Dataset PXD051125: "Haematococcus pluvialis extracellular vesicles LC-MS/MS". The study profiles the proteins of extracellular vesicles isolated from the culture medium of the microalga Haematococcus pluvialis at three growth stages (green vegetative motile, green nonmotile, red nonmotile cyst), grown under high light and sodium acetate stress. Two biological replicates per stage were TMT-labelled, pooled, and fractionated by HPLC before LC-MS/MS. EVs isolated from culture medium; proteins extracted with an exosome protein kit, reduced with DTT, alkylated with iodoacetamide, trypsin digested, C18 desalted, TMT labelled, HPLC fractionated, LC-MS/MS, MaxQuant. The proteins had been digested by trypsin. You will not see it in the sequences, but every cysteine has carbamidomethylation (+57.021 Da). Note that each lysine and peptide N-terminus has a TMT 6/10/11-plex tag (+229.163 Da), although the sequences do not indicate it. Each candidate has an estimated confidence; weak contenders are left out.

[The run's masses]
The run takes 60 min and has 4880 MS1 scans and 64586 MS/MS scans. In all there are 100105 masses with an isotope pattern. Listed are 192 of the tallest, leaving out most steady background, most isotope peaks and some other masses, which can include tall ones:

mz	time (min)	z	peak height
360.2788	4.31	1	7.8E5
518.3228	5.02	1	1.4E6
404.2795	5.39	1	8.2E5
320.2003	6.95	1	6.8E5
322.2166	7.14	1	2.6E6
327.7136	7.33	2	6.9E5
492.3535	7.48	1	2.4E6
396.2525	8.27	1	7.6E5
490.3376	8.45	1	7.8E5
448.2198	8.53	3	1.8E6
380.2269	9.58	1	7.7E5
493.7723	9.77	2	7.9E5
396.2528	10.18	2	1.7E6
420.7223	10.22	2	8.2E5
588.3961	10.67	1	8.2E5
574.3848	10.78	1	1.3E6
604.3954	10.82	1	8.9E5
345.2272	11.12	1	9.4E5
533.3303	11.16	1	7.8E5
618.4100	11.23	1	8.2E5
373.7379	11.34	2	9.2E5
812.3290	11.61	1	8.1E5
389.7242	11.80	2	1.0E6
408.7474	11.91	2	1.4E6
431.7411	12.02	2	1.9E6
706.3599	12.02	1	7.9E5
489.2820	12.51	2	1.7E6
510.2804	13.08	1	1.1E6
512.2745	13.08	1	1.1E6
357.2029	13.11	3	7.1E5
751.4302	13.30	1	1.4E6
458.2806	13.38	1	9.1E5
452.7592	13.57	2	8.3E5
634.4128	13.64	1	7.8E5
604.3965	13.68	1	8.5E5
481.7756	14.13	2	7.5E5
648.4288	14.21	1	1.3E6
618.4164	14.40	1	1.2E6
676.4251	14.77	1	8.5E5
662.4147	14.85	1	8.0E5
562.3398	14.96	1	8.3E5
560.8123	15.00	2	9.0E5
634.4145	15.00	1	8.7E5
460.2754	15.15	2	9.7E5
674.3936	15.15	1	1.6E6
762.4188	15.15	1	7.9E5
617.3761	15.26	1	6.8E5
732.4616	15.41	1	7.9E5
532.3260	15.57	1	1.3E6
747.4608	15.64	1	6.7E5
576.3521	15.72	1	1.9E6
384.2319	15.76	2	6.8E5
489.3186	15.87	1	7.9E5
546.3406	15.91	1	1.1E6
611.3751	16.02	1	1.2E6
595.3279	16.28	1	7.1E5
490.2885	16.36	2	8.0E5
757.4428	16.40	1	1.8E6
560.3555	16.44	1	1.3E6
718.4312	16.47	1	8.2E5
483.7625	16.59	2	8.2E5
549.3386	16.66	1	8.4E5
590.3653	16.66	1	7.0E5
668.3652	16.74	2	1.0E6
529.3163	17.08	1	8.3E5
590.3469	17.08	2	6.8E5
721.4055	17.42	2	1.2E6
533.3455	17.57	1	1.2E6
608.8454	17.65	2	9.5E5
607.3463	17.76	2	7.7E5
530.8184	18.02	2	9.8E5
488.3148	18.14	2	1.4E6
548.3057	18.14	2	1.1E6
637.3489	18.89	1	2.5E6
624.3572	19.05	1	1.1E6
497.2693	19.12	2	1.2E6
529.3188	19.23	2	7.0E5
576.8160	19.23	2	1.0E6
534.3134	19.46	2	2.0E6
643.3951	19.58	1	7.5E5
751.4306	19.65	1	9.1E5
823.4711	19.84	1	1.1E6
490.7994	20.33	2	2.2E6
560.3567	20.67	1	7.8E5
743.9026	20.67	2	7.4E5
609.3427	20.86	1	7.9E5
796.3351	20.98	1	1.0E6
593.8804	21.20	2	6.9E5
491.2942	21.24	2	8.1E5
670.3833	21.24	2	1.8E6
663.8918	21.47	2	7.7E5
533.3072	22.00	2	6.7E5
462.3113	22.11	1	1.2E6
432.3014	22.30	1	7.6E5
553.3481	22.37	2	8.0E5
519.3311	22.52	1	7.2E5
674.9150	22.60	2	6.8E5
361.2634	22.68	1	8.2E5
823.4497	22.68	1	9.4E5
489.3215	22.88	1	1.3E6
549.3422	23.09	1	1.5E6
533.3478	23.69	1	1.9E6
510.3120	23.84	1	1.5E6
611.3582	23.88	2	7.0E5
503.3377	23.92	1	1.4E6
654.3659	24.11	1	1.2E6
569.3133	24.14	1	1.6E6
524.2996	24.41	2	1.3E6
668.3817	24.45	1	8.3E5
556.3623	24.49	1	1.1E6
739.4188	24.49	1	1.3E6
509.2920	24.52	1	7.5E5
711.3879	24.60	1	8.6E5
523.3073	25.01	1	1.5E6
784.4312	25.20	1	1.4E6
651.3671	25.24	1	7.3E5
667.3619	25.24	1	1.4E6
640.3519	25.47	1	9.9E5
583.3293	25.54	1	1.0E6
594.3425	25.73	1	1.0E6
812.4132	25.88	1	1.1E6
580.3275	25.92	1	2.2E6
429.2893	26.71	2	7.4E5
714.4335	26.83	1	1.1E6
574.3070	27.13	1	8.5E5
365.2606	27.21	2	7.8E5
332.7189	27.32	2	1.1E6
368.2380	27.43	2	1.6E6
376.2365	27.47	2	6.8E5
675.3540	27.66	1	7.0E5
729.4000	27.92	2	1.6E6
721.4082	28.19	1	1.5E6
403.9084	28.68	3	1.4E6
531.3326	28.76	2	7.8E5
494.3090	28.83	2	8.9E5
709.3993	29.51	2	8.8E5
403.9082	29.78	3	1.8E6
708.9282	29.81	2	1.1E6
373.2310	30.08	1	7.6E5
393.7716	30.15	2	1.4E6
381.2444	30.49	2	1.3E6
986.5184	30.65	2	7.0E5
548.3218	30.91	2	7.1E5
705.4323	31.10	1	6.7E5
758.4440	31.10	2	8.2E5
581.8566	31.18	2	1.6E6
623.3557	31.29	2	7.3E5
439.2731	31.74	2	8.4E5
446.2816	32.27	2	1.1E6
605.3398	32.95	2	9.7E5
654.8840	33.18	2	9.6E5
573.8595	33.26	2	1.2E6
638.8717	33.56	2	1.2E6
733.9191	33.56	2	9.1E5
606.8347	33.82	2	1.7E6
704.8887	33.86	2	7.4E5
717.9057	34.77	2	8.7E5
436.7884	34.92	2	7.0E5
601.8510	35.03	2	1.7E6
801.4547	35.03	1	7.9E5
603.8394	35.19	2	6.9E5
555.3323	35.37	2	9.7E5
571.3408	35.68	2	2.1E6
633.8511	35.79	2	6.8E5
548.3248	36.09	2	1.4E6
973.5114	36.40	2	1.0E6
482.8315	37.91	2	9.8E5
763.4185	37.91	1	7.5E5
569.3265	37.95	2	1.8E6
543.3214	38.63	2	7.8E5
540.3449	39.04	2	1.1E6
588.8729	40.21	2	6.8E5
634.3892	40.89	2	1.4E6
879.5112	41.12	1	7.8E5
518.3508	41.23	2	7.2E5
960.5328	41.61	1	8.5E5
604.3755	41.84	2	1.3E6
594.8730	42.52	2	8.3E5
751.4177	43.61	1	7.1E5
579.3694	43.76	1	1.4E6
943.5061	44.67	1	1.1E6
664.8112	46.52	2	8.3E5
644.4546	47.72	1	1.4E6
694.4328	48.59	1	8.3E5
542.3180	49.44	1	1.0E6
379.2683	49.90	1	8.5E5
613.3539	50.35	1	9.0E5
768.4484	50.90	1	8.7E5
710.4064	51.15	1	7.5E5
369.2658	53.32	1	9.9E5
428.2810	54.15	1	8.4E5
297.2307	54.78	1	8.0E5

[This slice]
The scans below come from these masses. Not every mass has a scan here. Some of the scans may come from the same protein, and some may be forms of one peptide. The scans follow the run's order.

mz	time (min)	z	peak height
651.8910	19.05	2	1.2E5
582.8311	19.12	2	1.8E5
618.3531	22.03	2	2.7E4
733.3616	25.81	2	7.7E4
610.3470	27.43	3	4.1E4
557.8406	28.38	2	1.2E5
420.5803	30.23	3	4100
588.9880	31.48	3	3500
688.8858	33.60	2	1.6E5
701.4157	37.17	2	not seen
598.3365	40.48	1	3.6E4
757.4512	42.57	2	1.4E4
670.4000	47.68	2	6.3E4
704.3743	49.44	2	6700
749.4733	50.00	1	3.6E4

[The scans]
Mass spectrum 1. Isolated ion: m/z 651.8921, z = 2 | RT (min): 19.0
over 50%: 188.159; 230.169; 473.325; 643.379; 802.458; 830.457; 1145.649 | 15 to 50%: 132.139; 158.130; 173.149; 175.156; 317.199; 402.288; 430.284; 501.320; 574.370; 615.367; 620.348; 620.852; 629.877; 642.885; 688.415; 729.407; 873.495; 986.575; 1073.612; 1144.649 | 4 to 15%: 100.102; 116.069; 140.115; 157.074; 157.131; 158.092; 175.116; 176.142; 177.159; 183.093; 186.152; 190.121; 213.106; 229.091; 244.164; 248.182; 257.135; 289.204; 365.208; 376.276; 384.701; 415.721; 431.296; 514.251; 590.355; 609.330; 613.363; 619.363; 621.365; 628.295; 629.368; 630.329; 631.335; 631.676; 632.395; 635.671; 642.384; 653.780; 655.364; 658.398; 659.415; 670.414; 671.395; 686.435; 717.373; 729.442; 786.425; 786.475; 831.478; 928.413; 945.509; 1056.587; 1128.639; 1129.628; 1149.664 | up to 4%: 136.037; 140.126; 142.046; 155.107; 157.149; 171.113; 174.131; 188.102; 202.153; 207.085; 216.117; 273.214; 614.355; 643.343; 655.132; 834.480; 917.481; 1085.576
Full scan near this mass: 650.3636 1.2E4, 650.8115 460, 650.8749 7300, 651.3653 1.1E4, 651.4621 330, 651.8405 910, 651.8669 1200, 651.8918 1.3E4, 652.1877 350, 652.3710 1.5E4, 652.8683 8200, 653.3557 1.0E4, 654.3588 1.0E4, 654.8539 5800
Possible sequences:
1) SIANNTPK: 99%
Source protein: ATP-dependent Clp protease proteolytic subunit (clpP, A0A0S2IDB0, Haematococcus lacustris)
Annotation:
376.276,y1
473.325,y2
574.370,y3
688.415,y4
802.458,y5
873.495,y6
986.575,y7
317.199,b1
430.284,b2
501.320,b3
615.367,b4
729.407,b5
830.457,b6
670.414,y4-H2O
671.395,y4-NH3
289.204,a1
402.288,a2
642.885,precursor-H2O++
643.379,precursor-NH3++
229.091,int NN
230.169,whole tag

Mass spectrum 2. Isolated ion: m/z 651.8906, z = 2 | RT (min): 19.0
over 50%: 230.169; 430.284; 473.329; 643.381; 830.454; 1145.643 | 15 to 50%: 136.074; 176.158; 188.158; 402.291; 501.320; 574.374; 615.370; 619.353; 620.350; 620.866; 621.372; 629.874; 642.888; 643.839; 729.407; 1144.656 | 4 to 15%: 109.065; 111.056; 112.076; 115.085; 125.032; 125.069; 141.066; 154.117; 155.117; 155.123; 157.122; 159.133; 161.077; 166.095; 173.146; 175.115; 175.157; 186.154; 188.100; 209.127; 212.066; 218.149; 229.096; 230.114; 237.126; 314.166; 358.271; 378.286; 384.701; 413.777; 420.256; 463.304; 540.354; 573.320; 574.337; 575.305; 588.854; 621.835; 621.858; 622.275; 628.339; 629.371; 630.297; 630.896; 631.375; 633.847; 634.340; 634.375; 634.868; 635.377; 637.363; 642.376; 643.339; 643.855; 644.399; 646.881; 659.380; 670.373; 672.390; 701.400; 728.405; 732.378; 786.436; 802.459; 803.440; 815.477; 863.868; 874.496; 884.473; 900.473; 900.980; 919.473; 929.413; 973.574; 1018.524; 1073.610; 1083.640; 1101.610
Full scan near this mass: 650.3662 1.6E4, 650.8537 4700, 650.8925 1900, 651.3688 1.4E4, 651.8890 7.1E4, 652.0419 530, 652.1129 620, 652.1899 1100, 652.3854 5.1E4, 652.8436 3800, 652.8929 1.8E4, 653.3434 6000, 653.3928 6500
The same precursor as scan 1 and at about the same time. The peaks in common include scan 1's b2, b3, b4, b5, b6, y2, y3 and y5.
Possible sequences:
1) SIANNTPK: 90%
Source protein: ATP-dependent Clp protease proteolytic subunit (clpP, A0A0S2IDB0, Haematococcus lacustris)
Annotation:
473.329,y2
574.374,y3
802.459,y5
430.284,b2
501.320,b3
615.370,b4
729.407,b5
830.454,b6
402.291,a2
642.888,precursor-H2O++
643.381,precursor-NH3++
230.169,whole tag

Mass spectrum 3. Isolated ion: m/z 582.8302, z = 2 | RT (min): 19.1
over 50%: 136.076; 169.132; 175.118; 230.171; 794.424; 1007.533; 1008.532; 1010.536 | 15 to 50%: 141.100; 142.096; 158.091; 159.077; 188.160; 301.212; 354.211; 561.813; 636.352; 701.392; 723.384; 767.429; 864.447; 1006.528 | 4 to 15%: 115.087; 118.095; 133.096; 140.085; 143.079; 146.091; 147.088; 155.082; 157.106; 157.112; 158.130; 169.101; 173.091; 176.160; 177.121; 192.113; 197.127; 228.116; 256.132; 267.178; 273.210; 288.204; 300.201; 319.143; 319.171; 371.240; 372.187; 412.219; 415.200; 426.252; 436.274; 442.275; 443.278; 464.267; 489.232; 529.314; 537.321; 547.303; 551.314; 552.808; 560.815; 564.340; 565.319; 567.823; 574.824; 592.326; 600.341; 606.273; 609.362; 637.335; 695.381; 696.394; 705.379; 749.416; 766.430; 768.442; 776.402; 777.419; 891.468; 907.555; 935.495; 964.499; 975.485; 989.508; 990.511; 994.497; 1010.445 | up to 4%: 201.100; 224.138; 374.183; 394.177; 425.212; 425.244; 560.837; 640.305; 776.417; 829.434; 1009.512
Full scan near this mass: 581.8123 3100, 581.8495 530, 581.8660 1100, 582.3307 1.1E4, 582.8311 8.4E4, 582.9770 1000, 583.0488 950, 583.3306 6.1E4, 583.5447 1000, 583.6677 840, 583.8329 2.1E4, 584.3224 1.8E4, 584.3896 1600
Possible sequences:
1) AYTASAPVR: 99%
Source protein: Uncharacterized protein (HaLaN_24367, A0A6A0A1A0, Haematococcus lacustris)
Annotation:
175.118,y1
371.240,y3
442.275,y4
529.314,y5
600.341,y6
701.392,y7
864.447,y8
301.212,b1
464.267,b2
565.319,b3
636.352,b4
723.384,b5
794.424,b6
891.468,b7
157.106,y1-H2O
158.091,y1-NH3
354.211,y3-NH3
425.244,y4-NH3
547.303,b3-H2O
705.379,b5-H2O
776.417,b6-H2O
273.210,a1
436.274,a2
537.321,a3
766.430,a6
155.082,int TA-H2O
159.077,int AS
169.132,int PV-CO
173.091,int TA
197.127,int PV
136.076,imm(Y)
230.171,whole tag

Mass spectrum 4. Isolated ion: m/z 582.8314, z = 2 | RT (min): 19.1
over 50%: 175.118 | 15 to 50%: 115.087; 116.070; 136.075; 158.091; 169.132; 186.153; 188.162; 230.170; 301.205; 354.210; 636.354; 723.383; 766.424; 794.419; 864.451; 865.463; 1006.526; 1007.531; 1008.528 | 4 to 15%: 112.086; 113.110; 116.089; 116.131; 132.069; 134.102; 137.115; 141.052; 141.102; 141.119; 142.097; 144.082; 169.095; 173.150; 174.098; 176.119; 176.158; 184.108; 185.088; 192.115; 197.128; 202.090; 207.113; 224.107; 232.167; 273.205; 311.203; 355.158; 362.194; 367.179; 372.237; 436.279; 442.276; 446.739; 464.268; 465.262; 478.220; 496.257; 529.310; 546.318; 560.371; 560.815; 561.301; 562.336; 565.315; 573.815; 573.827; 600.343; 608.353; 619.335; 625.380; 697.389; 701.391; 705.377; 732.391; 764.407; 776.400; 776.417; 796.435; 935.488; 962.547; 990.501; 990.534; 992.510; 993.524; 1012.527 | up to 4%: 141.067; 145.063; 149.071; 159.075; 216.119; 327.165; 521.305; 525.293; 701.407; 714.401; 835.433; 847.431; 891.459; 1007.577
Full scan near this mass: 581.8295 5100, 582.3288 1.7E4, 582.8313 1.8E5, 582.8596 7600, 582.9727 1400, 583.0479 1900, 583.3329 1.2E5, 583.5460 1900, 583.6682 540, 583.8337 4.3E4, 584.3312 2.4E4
The same precursor as scan 3 and at about the same time. Shared peaks include scan 3's b5, b6, y1, y4, y5, y6, y7 and y8.
Possible sequences:
1) AYTASAPVR: 99%
Source protein: Uncharacterized protein (HaLaN_24367, A0A6A0A1A0, Haematococcus lacustris)
Annotation:
175.118,y1
442.276,y4
529.310,y5
600.343,y6
701.391,y7
864.451,y8
301.205,b1
464.268,b2
565.315,b3
636.354,b4
723.383,b5
794.419,b6
990.534,b8
158.091,y1-NH3
354.210,y3-NH3
847.431,y8-NH3
705.377,b5-H2O
776.417,b6-H2O
608.353,a4
766.424,a6
962.547,a8
573.827,precursor-H2O++
327.165,int ASAP
112.086,imm(R-NH3)
136.075,imm(Y)
230.170,whole tag

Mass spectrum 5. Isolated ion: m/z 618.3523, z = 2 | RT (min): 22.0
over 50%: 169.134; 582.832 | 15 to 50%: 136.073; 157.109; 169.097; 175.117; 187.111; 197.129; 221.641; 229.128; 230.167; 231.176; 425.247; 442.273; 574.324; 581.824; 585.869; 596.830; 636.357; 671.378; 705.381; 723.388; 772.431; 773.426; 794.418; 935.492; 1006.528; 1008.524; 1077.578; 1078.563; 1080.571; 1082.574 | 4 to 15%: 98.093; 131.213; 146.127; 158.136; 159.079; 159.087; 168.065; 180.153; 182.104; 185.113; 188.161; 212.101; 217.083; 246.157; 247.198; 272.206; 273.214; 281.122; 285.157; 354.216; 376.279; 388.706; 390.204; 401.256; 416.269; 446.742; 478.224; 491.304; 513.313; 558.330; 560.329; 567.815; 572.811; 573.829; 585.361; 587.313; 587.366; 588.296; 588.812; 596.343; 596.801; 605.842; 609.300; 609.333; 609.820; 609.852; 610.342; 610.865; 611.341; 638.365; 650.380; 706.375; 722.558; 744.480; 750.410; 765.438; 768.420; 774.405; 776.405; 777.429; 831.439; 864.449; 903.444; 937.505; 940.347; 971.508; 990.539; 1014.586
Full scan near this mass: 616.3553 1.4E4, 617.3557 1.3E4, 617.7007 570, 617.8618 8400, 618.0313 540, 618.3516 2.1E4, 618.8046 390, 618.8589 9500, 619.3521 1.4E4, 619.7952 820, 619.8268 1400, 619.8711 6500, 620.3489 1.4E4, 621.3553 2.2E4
Compared with scan 4, the neutral mass is about 71.04 Da heavier. The peaks in common include scan 4's b4, b5, b6 and b8. Moved by the same mass: scan 4's y1 to 246.157 (y2 here), y4 to 513.313 (y5 here), y6 to 671.378 (y7 here), y7 to 772.431 (y8 here), y8 to 935.492 (y9 here).
Possible sequences:
1) AYTASAPVRA: 99%
Source protein: Uncharacterized protein (HaLaN_24367, A0A6A0A1A0, Haematococcus lacustris)
Annotation:
246.157,y2
442.273,y4
513.313,y5
671.378,y7
772.431,y8
935.492,y9
636.357,b4
723.388,b5
794.418,b6
990.539,b8
573.829,b9++
229.128,y2-NH3
425.247,y4-NH3
705.381,b5-H2O
776.405,b6-H2O
273.214,a1
609.333,precursor-H2O++
136.073,imm(Y)

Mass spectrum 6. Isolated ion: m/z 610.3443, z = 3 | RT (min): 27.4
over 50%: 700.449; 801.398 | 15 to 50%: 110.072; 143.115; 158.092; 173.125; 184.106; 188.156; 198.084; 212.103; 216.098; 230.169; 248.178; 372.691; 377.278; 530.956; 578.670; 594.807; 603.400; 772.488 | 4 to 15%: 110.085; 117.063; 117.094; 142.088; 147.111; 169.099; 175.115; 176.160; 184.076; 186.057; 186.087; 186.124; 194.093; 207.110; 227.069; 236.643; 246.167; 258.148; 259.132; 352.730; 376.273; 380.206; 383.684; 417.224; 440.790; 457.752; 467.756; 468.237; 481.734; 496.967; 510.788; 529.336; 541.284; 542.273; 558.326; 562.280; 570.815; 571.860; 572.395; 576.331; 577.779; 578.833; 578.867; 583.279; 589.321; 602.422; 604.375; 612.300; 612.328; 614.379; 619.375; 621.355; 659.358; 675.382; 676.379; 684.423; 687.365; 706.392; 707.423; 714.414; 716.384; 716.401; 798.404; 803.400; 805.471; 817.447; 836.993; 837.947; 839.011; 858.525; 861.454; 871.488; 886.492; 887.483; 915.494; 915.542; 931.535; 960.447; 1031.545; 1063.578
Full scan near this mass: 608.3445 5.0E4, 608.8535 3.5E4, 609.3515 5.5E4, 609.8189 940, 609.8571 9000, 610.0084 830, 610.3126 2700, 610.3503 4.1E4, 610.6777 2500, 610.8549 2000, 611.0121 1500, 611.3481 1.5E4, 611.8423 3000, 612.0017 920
Possible sequences:
1) AGNSQGGLGSAPNIK: 99%
Source protein: Peptidase_S8 domain-containing protein (HaLaN_05187, A0A699YT20, Haematococcus lacustris)
Annotation:
376.273,y1
603.400,y3
700.449,y4
858.525,y6
915.542,y7
687.365,b5
801.398,b7
541.284,b4-H2O
542.273,b4-NH3
230.169,whole tag

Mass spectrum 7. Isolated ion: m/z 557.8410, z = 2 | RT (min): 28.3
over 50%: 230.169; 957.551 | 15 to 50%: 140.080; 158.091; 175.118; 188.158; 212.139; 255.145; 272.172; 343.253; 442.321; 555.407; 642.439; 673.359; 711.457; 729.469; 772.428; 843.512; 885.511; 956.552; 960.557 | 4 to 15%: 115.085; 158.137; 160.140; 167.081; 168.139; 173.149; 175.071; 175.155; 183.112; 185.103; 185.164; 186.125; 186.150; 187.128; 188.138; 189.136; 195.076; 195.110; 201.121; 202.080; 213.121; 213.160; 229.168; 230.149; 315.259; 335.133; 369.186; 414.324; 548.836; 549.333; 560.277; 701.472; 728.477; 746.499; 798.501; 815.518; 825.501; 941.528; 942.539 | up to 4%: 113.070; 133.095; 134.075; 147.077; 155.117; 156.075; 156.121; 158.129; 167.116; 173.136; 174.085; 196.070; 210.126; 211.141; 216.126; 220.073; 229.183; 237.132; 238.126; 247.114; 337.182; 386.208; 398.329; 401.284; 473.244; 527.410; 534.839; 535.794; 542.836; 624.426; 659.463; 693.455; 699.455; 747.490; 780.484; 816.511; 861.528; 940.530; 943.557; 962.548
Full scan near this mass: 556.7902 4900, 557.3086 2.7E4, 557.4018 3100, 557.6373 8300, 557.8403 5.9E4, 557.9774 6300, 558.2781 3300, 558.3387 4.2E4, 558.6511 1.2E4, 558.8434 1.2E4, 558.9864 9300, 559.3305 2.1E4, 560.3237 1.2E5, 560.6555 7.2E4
Possible sequences:
1) LVLSSNPR: 99%
Source protein: Uncharacterized protein (HaLaN_24367, A0A6A0A1A0, Haematococcus lacustris)
Annotation:
175.118,y1
272.172,y2
473.244,y4
560.277,y5
673.359,y6
337.182,y6++
772.428,y7
343.253,b1
442.321,b2
555.407,b3
642.439,b4
729.469,b5
843.512,b6
158.091,y1-NH3
255.145,y2-NH3
369.186,y3-NH3
624.426,b4-H2O
711.457,b5-H2O
825.501,b6-H2O
315.259,a1
414.324,a2
527.410,a3
701.472,a5
815.518,a6
548.836,precursor-H2O++
230.169,whole tag
549.333,precursor-H2O++ isotope

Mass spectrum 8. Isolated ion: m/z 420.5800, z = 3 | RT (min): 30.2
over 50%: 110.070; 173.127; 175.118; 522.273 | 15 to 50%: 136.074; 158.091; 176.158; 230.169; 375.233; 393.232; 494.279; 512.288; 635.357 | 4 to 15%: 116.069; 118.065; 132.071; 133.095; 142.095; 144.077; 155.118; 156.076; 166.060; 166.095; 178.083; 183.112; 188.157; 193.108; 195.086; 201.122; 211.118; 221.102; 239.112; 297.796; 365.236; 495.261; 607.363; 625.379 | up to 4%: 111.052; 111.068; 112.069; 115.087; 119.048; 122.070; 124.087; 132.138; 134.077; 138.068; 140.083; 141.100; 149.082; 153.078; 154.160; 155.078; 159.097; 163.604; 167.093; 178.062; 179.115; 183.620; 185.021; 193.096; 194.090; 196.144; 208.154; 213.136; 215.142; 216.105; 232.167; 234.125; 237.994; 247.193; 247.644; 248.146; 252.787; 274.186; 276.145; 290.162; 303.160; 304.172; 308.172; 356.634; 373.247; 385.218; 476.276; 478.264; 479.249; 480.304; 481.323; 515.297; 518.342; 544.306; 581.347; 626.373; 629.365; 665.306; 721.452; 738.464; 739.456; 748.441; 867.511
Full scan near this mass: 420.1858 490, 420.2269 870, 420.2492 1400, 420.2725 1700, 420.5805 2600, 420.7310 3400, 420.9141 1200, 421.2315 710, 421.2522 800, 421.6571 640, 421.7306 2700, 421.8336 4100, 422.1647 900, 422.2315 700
Possible sequences:
1) YELLHTVR: 99%
Source protein: 3-ketoacyl-CoA synthase (HaLaN_17796, A0A699ZDG6, Haematococcus lacustris)
Annotation:
175.118,y1
274.186,y2
375.233,y3
512.288,y4
625.379,y5
738.464,y6
867.511,y7
393.232,b1
522.273,b2
635.357,b3
748.441,b4
158.091,y1-NH3
179.115,y3-H2O++
495.261,y4-NH3
247.644,y4-H2O++
365.236,a1
494.279,a2
607.363,a3
173.127,int TV-CO
183.112,int TV-H2O
201.122,int TV
211.118,int HT-CO
221.102,int HT-H2O
239.112,int HT
110.070,imm(H)
136.074,imm(Y)
230.169,whole tag

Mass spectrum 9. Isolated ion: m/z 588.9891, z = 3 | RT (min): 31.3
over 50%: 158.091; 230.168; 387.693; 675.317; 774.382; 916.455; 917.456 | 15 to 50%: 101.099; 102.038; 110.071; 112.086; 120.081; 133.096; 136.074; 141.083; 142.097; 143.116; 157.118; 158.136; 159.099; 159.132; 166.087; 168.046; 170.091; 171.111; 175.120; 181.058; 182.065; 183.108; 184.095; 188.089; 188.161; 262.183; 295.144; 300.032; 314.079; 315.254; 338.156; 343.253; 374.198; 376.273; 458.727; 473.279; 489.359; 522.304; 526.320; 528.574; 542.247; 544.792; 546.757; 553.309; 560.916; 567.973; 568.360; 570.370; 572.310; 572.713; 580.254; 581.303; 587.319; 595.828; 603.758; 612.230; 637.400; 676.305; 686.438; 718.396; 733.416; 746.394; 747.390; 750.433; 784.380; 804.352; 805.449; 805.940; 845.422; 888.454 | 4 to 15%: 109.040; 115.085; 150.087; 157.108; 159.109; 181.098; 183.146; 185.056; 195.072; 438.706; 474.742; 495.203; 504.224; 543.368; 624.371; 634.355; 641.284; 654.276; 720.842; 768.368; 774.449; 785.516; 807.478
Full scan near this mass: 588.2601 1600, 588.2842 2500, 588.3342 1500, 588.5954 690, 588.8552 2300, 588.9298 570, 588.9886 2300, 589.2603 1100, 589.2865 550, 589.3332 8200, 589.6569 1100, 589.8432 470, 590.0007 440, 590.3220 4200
Possible sequences:
1) SNEDVAAVNM(ox)LK: 99%
Source protein: Uncharacterized protein (HaLaN_19289, A0A699ZGP6, Haematococcus lacustris)
Annotation:
376.273,y1
489.359,y2
750.433,y4
675.317,b4
774.382,b5
845.422,b6
916.455,b7
686.438,y4-CH4SO
733.416,y4-NH3
230.168,whole tag
917.456,b7 isotope

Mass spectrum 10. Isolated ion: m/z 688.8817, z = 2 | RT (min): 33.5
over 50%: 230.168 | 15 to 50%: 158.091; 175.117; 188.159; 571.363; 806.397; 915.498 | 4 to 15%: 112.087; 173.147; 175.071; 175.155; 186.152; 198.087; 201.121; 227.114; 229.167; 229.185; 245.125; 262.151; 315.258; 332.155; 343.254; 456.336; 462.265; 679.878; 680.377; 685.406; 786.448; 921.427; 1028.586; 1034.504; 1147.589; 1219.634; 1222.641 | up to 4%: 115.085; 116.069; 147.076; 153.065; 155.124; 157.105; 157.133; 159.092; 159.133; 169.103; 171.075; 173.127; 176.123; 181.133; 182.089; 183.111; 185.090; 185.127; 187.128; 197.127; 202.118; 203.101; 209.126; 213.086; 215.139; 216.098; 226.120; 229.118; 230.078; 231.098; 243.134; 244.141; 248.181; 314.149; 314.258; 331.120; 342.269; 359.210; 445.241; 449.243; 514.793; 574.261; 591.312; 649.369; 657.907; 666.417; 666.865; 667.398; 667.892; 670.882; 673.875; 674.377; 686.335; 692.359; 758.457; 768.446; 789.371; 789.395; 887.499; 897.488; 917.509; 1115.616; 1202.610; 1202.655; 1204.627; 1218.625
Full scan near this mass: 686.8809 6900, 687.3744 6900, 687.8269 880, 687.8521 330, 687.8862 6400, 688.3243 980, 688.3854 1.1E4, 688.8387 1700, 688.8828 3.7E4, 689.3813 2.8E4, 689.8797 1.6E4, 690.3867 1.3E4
Possible sequences:
1) ILDNTELSSR: 99%
Source protein: Uncharacterized protein (HaLaN_24367, A0A6A0A1A0, Haematococcus lacustris)
Annotation:
175.117,y1
262.151,y2
462.265,y4
591.312,y5
692.359,y6
806.397,y7
921.427,y8
1034.504,y9
343.254,b1
456.336,b2
571.363,b3
685.406,b4
786.448,b5
915.498,b6
1028.586,b7
1115.616,b8
1202.655,b9
158.091,y1-NH3
244.141,y2-H2O
245.125,y2-NH3
332.155,y3-NH3
445.241,y4-NH3
789.371,y7-NH3
667.398,b4-H2O
768.446,b5-H2O
897.488,b6-H2O
315.258,a1
758.457,a5
887.499,a6
679.878,precursor-H2O++
680.377,precursor-NH3++
147.076,int SS-CO
173.127,int LS-CO
175.071,int SS
183.111,int LS-H2O
198.087,int NT-H2O
201.121,int LS
203.101,int TE-CO
213.086,int TE-H2O
215.139,int EL-CO
216.098,int NT
229.118,int LD
230.078,int DN
231.098,int TE
243.134,int EL
112.087,imm(R-NH3)
230.168,whole tag

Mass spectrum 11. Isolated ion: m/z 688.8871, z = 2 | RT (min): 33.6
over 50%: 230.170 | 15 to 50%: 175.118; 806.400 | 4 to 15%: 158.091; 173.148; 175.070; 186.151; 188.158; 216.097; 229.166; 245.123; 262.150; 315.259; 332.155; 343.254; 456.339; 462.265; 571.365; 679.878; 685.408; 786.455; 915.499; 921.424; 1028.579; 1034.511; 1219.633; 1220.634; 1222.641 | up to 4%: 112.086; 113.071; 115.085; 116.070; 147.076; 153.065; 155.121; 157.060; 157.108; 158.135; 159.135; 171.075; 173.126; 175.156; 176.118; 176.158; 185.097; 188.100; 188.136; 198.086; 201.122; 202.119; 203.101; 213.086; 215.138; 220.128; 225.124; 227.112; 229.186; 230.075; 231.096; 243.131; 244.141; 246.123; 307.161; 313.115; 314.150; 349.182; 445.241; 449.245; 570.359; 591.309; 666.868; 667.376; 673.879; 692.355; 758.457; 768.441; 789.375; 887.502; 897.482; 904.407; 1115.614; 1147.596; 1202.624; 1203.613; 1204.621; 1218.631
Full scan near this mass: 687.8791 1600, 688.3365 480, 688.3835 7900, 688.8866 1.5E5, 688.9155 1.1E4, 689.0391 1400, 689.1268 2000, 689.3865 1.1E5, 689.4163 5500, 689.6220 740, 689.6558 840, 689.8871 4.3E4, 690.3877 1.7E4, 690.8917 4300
The same precursor as scan 10 and at about the same time. Shared peaks include that scan's y1, y2, y4, y5, y6, y7, y8 and y9.
Possible sequences:
1) ILDNTELSSR: 90%
Source protein: Uncharacterized protein (HaLaN_24367, A0A6A0A1A0, Haematococcus lacustris)
Annotation:
175.118,y1
262.150,y2
349.182,y3
462.265,y4
591.309,y5
692.355,y6
806.400,y7
921.424,y8
1034.511,y9
343.254,b1
456.339,b2
571.365,b3
685.408,b4
786.455,b5
915.499,b6
1028.579,b7
1115.614,b8
157.108,y1-H2O
158.091,y1-NH3
244.141,y2-H2O
245.123,y2-NH3
332.155,y3-NH3
445.241,y4-NH3
789.375,y7-NH3
904.407,y8-NH3
768.441,b5-H2O
897.482,b6-H2O
315.259,a1
758.457,a5
887.502,a6
679.878,precursor-H2O++
147.076,int SS-CO
157.060,int SS-H2O
175.070,int SS
198.086,int NT-H2O
201.122,int LS
203.101,int TE-CO
213.086,int TE-H2O
215.138,int EL-CO
216.097,int NT
225.124,int EL-H2O
230.075,int DN
231.096,int TE
243.131,int EL
112.086,imm(R-NH3)
230.170,whole tag

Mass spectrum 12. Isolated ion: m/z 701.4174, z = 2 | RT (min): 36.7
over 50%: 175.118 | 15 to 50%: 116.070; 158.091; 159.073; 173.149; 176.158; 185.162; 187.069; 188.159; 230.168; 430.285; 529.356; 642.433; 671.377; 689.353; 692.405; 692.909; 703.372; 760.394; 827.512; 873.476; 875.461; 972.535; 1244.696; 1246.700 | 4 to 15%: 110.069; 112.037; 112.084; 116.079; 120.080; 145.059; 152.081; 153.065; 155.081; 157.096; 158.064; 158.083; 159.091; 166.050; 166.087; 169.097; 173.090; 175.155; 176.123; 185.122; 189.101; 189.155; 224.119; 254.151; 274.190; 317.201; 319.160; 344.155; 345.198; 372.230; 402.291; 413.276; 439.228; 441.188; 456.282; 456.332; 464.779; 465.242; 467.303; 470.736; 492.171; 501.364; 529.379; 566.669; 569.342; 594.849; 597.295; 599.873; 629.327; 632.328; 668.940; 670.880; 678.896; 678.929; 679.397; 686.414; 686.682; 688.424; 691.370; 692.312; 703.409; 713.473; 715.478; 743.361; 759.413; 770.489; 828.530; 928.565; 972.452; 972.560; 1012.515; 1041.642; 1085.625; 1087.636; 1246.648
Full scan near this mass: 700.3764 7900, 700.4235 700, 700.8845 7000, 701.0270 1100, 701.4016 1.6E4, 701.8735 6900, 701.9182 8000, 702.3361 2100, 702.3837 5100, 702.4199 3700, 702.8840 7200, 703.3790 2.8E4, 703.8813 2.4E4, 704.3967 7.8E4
Possible sequences:
1) SLVLAGGTIGER: 99%
Source protein: ATP-dependent Clp protease proteolytic subunit (clpP, A0A0S2IDB0, Haematococcus lacustris)
Annotation:
175.118,y1
632.328,y6
689.353,y7
760.394,y8
873.476,y9
972.535,y10
1085.625,y11
317.201,b1
430.285,b2
529.356,b3
642.433,b4
713.473,b5
770.489,b6
827.512,b7
928.565,b8
1041.642,b9
158.091,y1-NH3
344.155,y3-NH3
743.361,y8-NH3
402.291,a2
501.364,a3
692.405,precursor-H2O++
692.909,precursor-NH3++
230.168,whole tag
176.123,y1 isotope

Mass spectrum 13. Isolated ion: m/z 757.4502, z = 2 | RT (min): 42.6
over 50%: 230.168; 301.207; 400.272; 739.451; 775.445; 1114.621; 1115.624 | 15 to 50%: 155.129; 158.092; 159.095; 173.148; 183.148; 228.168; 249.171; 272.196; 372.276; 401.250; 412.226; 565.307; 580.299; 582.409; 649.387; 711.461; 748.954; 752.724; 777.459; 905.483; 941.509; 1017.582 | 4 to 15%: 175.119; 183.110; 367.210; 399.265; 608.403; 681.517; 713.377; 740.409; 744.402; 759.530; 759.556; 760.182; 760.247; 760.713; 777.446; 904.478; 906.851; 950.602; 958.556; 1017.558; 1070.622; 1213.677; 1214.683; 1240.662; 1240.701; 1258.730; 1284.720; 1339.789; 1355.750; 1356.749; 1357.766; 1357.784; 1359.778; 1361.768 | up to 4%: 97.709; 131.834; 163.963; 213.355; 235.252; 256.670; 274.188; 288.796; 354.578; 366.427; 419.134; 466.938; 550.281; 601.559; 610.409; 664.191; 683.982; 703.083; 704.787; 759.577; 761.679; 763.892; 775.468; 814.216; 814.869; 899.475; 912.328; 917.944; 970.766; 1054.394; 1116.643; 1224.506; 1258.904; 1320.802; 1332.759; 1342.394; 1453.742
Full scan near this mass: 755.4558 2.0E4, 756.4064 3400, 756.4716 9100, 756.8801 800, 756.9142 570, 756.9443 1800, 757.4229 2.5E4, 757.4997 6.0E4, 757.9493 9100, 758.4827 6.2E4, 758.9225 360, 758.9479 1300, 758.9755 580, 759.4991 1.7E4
Possible sequences:
1) AVPIEPLYGAVR: 99%
Source protein: Uncharacterized protein (HaLaN_24367, A0A6A0A1A0, Haematococcus lacustris)
Annotation:
175.119,y1
274.188,y2
565.307,y5
775.445,y7
904.478,y8
1017.582,y9
1114.621,y10
1213.677,y11
301.207,b1
400.272,b2
610.409,b4
739.451,b5
1240.701,b10
1339.789,b11
158.092,y1-NH3
372.276,a2
711.461,a5
230.168,whole tag
1115.624,y10 isotope
1214.683,y11 isotope

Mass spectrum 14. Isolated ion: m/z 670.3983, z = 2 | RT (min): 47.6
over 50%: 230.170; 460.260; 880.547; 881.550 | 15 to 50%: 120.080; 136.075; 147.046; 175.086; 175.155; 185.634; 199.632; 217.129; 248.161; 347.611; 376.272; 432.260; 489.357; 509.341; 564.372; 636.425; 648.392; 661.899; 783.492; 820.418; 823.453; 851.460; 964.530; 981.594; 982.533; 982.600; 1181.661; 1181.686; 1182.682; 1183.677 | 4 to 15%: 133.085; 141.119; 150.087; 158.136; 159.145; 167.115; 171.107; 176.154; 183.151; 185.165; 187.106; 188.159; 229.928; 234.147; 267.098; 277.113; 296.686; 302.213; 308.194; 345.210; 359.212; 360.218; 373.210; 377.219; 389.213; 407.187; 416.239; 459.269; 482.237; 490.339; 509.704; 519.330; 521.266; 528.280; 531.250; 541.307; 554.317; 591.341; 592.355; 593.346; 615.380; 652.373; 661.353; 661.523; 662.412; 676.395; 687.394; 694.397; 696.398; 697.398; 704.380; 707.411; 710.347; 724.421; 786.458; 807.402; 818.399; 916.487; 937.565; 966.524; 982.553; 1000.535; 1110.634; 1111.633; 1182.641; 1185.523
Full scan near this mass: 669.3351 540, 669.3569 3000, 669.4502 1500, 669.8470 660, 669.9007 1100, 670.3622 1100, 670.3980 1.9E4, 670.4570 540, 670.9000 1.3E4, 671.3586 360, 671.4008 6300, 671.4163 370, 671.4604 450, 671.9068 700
Possible sequences:
1) ETPFFLK: 90%
Source protein: ATP-dependent Clp protease proteolytic subunit (clpP, A0A0S2IDB0, Haematococcus lacustris)
Annotation:
376.272,y1
489.357,y2
636.425,y3
783.492,y4
880.547,y5
981.594,y6
359.212,b1
460.260,b2
704.380,b4
964.530,b6
432.260,a2
120.080,imm(F)
230.170,whole tag
982.600,y6 isotope

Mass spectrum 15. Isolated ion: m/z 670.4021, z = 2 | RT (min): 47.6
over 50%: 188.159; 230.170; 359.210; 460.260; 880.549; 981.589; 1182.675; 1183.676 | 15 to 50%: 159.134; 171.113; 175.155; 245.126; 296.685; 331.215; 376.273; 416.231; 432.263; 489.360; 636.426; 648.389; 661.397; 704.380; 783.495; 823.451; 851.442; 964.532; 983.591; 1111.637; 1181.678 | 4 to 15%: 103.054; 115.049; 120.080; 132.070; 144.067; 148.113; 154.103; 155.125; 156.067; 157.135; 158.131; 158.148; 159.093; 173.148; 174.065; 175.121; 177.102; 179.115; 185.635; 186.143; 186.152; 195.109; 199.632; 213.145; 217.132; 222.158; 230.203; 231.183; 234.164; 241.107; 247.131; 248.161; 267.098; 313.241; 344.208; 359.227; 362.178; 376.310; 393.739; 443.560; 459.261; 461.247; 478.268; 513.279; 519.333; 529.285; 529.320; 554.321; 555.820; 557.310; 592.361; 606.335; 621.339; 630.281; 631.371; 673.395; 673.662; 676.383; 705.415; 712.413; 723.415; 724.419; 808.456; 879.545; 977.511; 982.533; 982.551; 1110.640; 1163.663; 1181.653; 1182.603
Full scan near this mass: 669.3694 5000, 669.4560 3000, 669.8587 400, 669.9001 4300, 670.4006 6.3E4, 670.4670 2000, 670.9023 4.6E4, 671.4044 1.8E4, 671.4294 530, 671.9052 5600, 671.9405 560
The same precursor as scan 14 and at about the same time. Shared peaks include that scan's b4, b6, y1, y2, y3, y4, y5 and y6.
Possible sequences:
1) ETPFFLK: 99%
Source protein: ATP-dependent Clp protease proteolytic subunit (clpP, A0A0S2IDB0, Haematococcus lacustris)
Annotation:
376.273,y1
489.360,y2
636.426,y3
783.495,y4
880.549,y5
981.589,y6
359.210,b1
460.260,b2
557.310,b3
704.380,b4
851.442,b5
964.532,b6
331.215,a1
432.263,a2
529.320,a3
676.383,a4
823.451,a5
661.397,precursor-H2O++
120.080,imm(F)
230.170,whole tag

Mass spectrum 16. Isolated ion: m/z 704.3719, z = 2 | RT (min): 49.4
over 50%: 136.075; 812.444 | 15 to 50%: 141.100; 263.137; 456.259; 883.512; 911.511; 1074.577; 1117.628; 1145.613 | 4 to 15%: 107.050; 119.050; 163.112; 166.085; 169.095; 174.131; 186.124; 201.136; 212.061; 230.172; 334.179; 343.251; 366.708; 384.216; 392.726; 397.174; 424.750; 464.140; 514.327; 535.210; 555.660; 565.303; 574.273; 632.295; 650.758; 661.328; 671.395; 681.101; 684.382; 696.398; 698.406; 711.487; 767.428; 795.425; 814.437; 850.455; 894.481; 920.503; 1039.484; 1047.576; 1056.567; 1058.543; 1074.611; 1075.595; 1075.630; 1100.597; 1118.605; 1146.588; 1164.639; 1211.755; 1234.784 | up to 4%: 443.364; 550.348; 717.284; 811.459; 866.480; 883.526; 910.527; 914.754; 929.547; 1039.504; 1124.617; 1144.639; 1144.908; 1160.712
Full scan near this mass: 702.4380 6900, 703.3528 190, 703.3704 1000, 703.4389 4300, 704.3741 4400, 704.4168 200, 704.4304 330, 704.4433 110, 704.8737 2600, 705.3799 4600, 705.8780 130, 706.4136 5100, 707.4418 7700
Possible sequences:
1) INGPSNVYAPF: 99%
Source protein: ATP-dependent Clp protease proteolytic subunit (clpP, A0A0S2IDB0, Haematococcus lacustris)
Annotation:
166.085,y1
263.137,y2
334.179,y3
343.251,b1
514.327,b3
698.406,b5
812.444,b6
911.511,b7
1074.577,b8
1145.613,b9
795.425,b6-NH3
894.481,b7-NH3
1056.567,b8-H2O
883.512,a7
141.100,int AP-CO
169.095,int AP
136.075,imm(Y)
230.172,whole tag

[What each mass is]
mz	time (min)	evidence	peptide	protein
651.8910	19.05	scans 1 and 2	SIANNTPK	clpP
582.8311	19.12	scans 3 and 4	AYTASAPVR	Uncharacterized protein (A0A6A0A1A0)
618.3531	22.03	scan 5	AYTASAPVRA	Uncharacterized protein (A0A6A0A1A0)
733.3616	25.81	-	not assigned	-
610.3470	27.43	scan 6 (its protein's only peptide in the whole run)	AGNSQGGLGSAPNIK	Peptidase_S8 domain-containing protein (A0A699YT20) (rests on one peptide)
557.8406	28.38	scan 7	LVLSSNPR	Uncharacterized protein (A0A6A0A1A0)
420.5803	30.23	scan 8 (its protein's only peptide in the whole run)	YELLHTVR	3-ketoacyl-CoA synthase (A0A699ZDG6) (rests on one peptide)
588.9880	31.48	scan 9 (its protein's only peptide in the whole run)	SNEDVAAVNM(ox)LK	Uncharacterized protein (A0A699ZGP6) (rests on one peptide)
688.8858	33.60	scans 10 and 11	ILDNTELSSR	Uncharacterized protein (A0A6A0A1A0)
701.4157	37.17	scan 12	SLVLAGGTIGER	clpP
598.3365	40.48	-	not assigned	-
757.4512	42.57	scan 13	AVPIEPLYGAVR	Uncharacterized protein (A0A6A0A1A0)
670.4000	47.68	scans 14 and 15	ETPFFLK	clpP
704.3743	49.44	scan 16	INGPSNVYAPF	clpP
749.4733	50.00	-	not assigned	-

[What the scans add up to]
- Scans 1, 2, 12, 14, 15 and 16: 4 peptides of ATP-dependent Clp protease proteolytic subunit (clpP, A0A0S2IDB0, Haematococcus lacustris). These scans cover residues 351-361, 402-416 and 699-710 of its 831 residues.
- Scans 3, 4, 5, 7, 10, 11 and 13: 5 peptides of Uncharacterized protein (HaLaN_24367, A0A6A0A1A0, Haematococcus lacustris). These scans cover residues 16-25, 66-77, 103-110 and 255-264 of its 606 residues.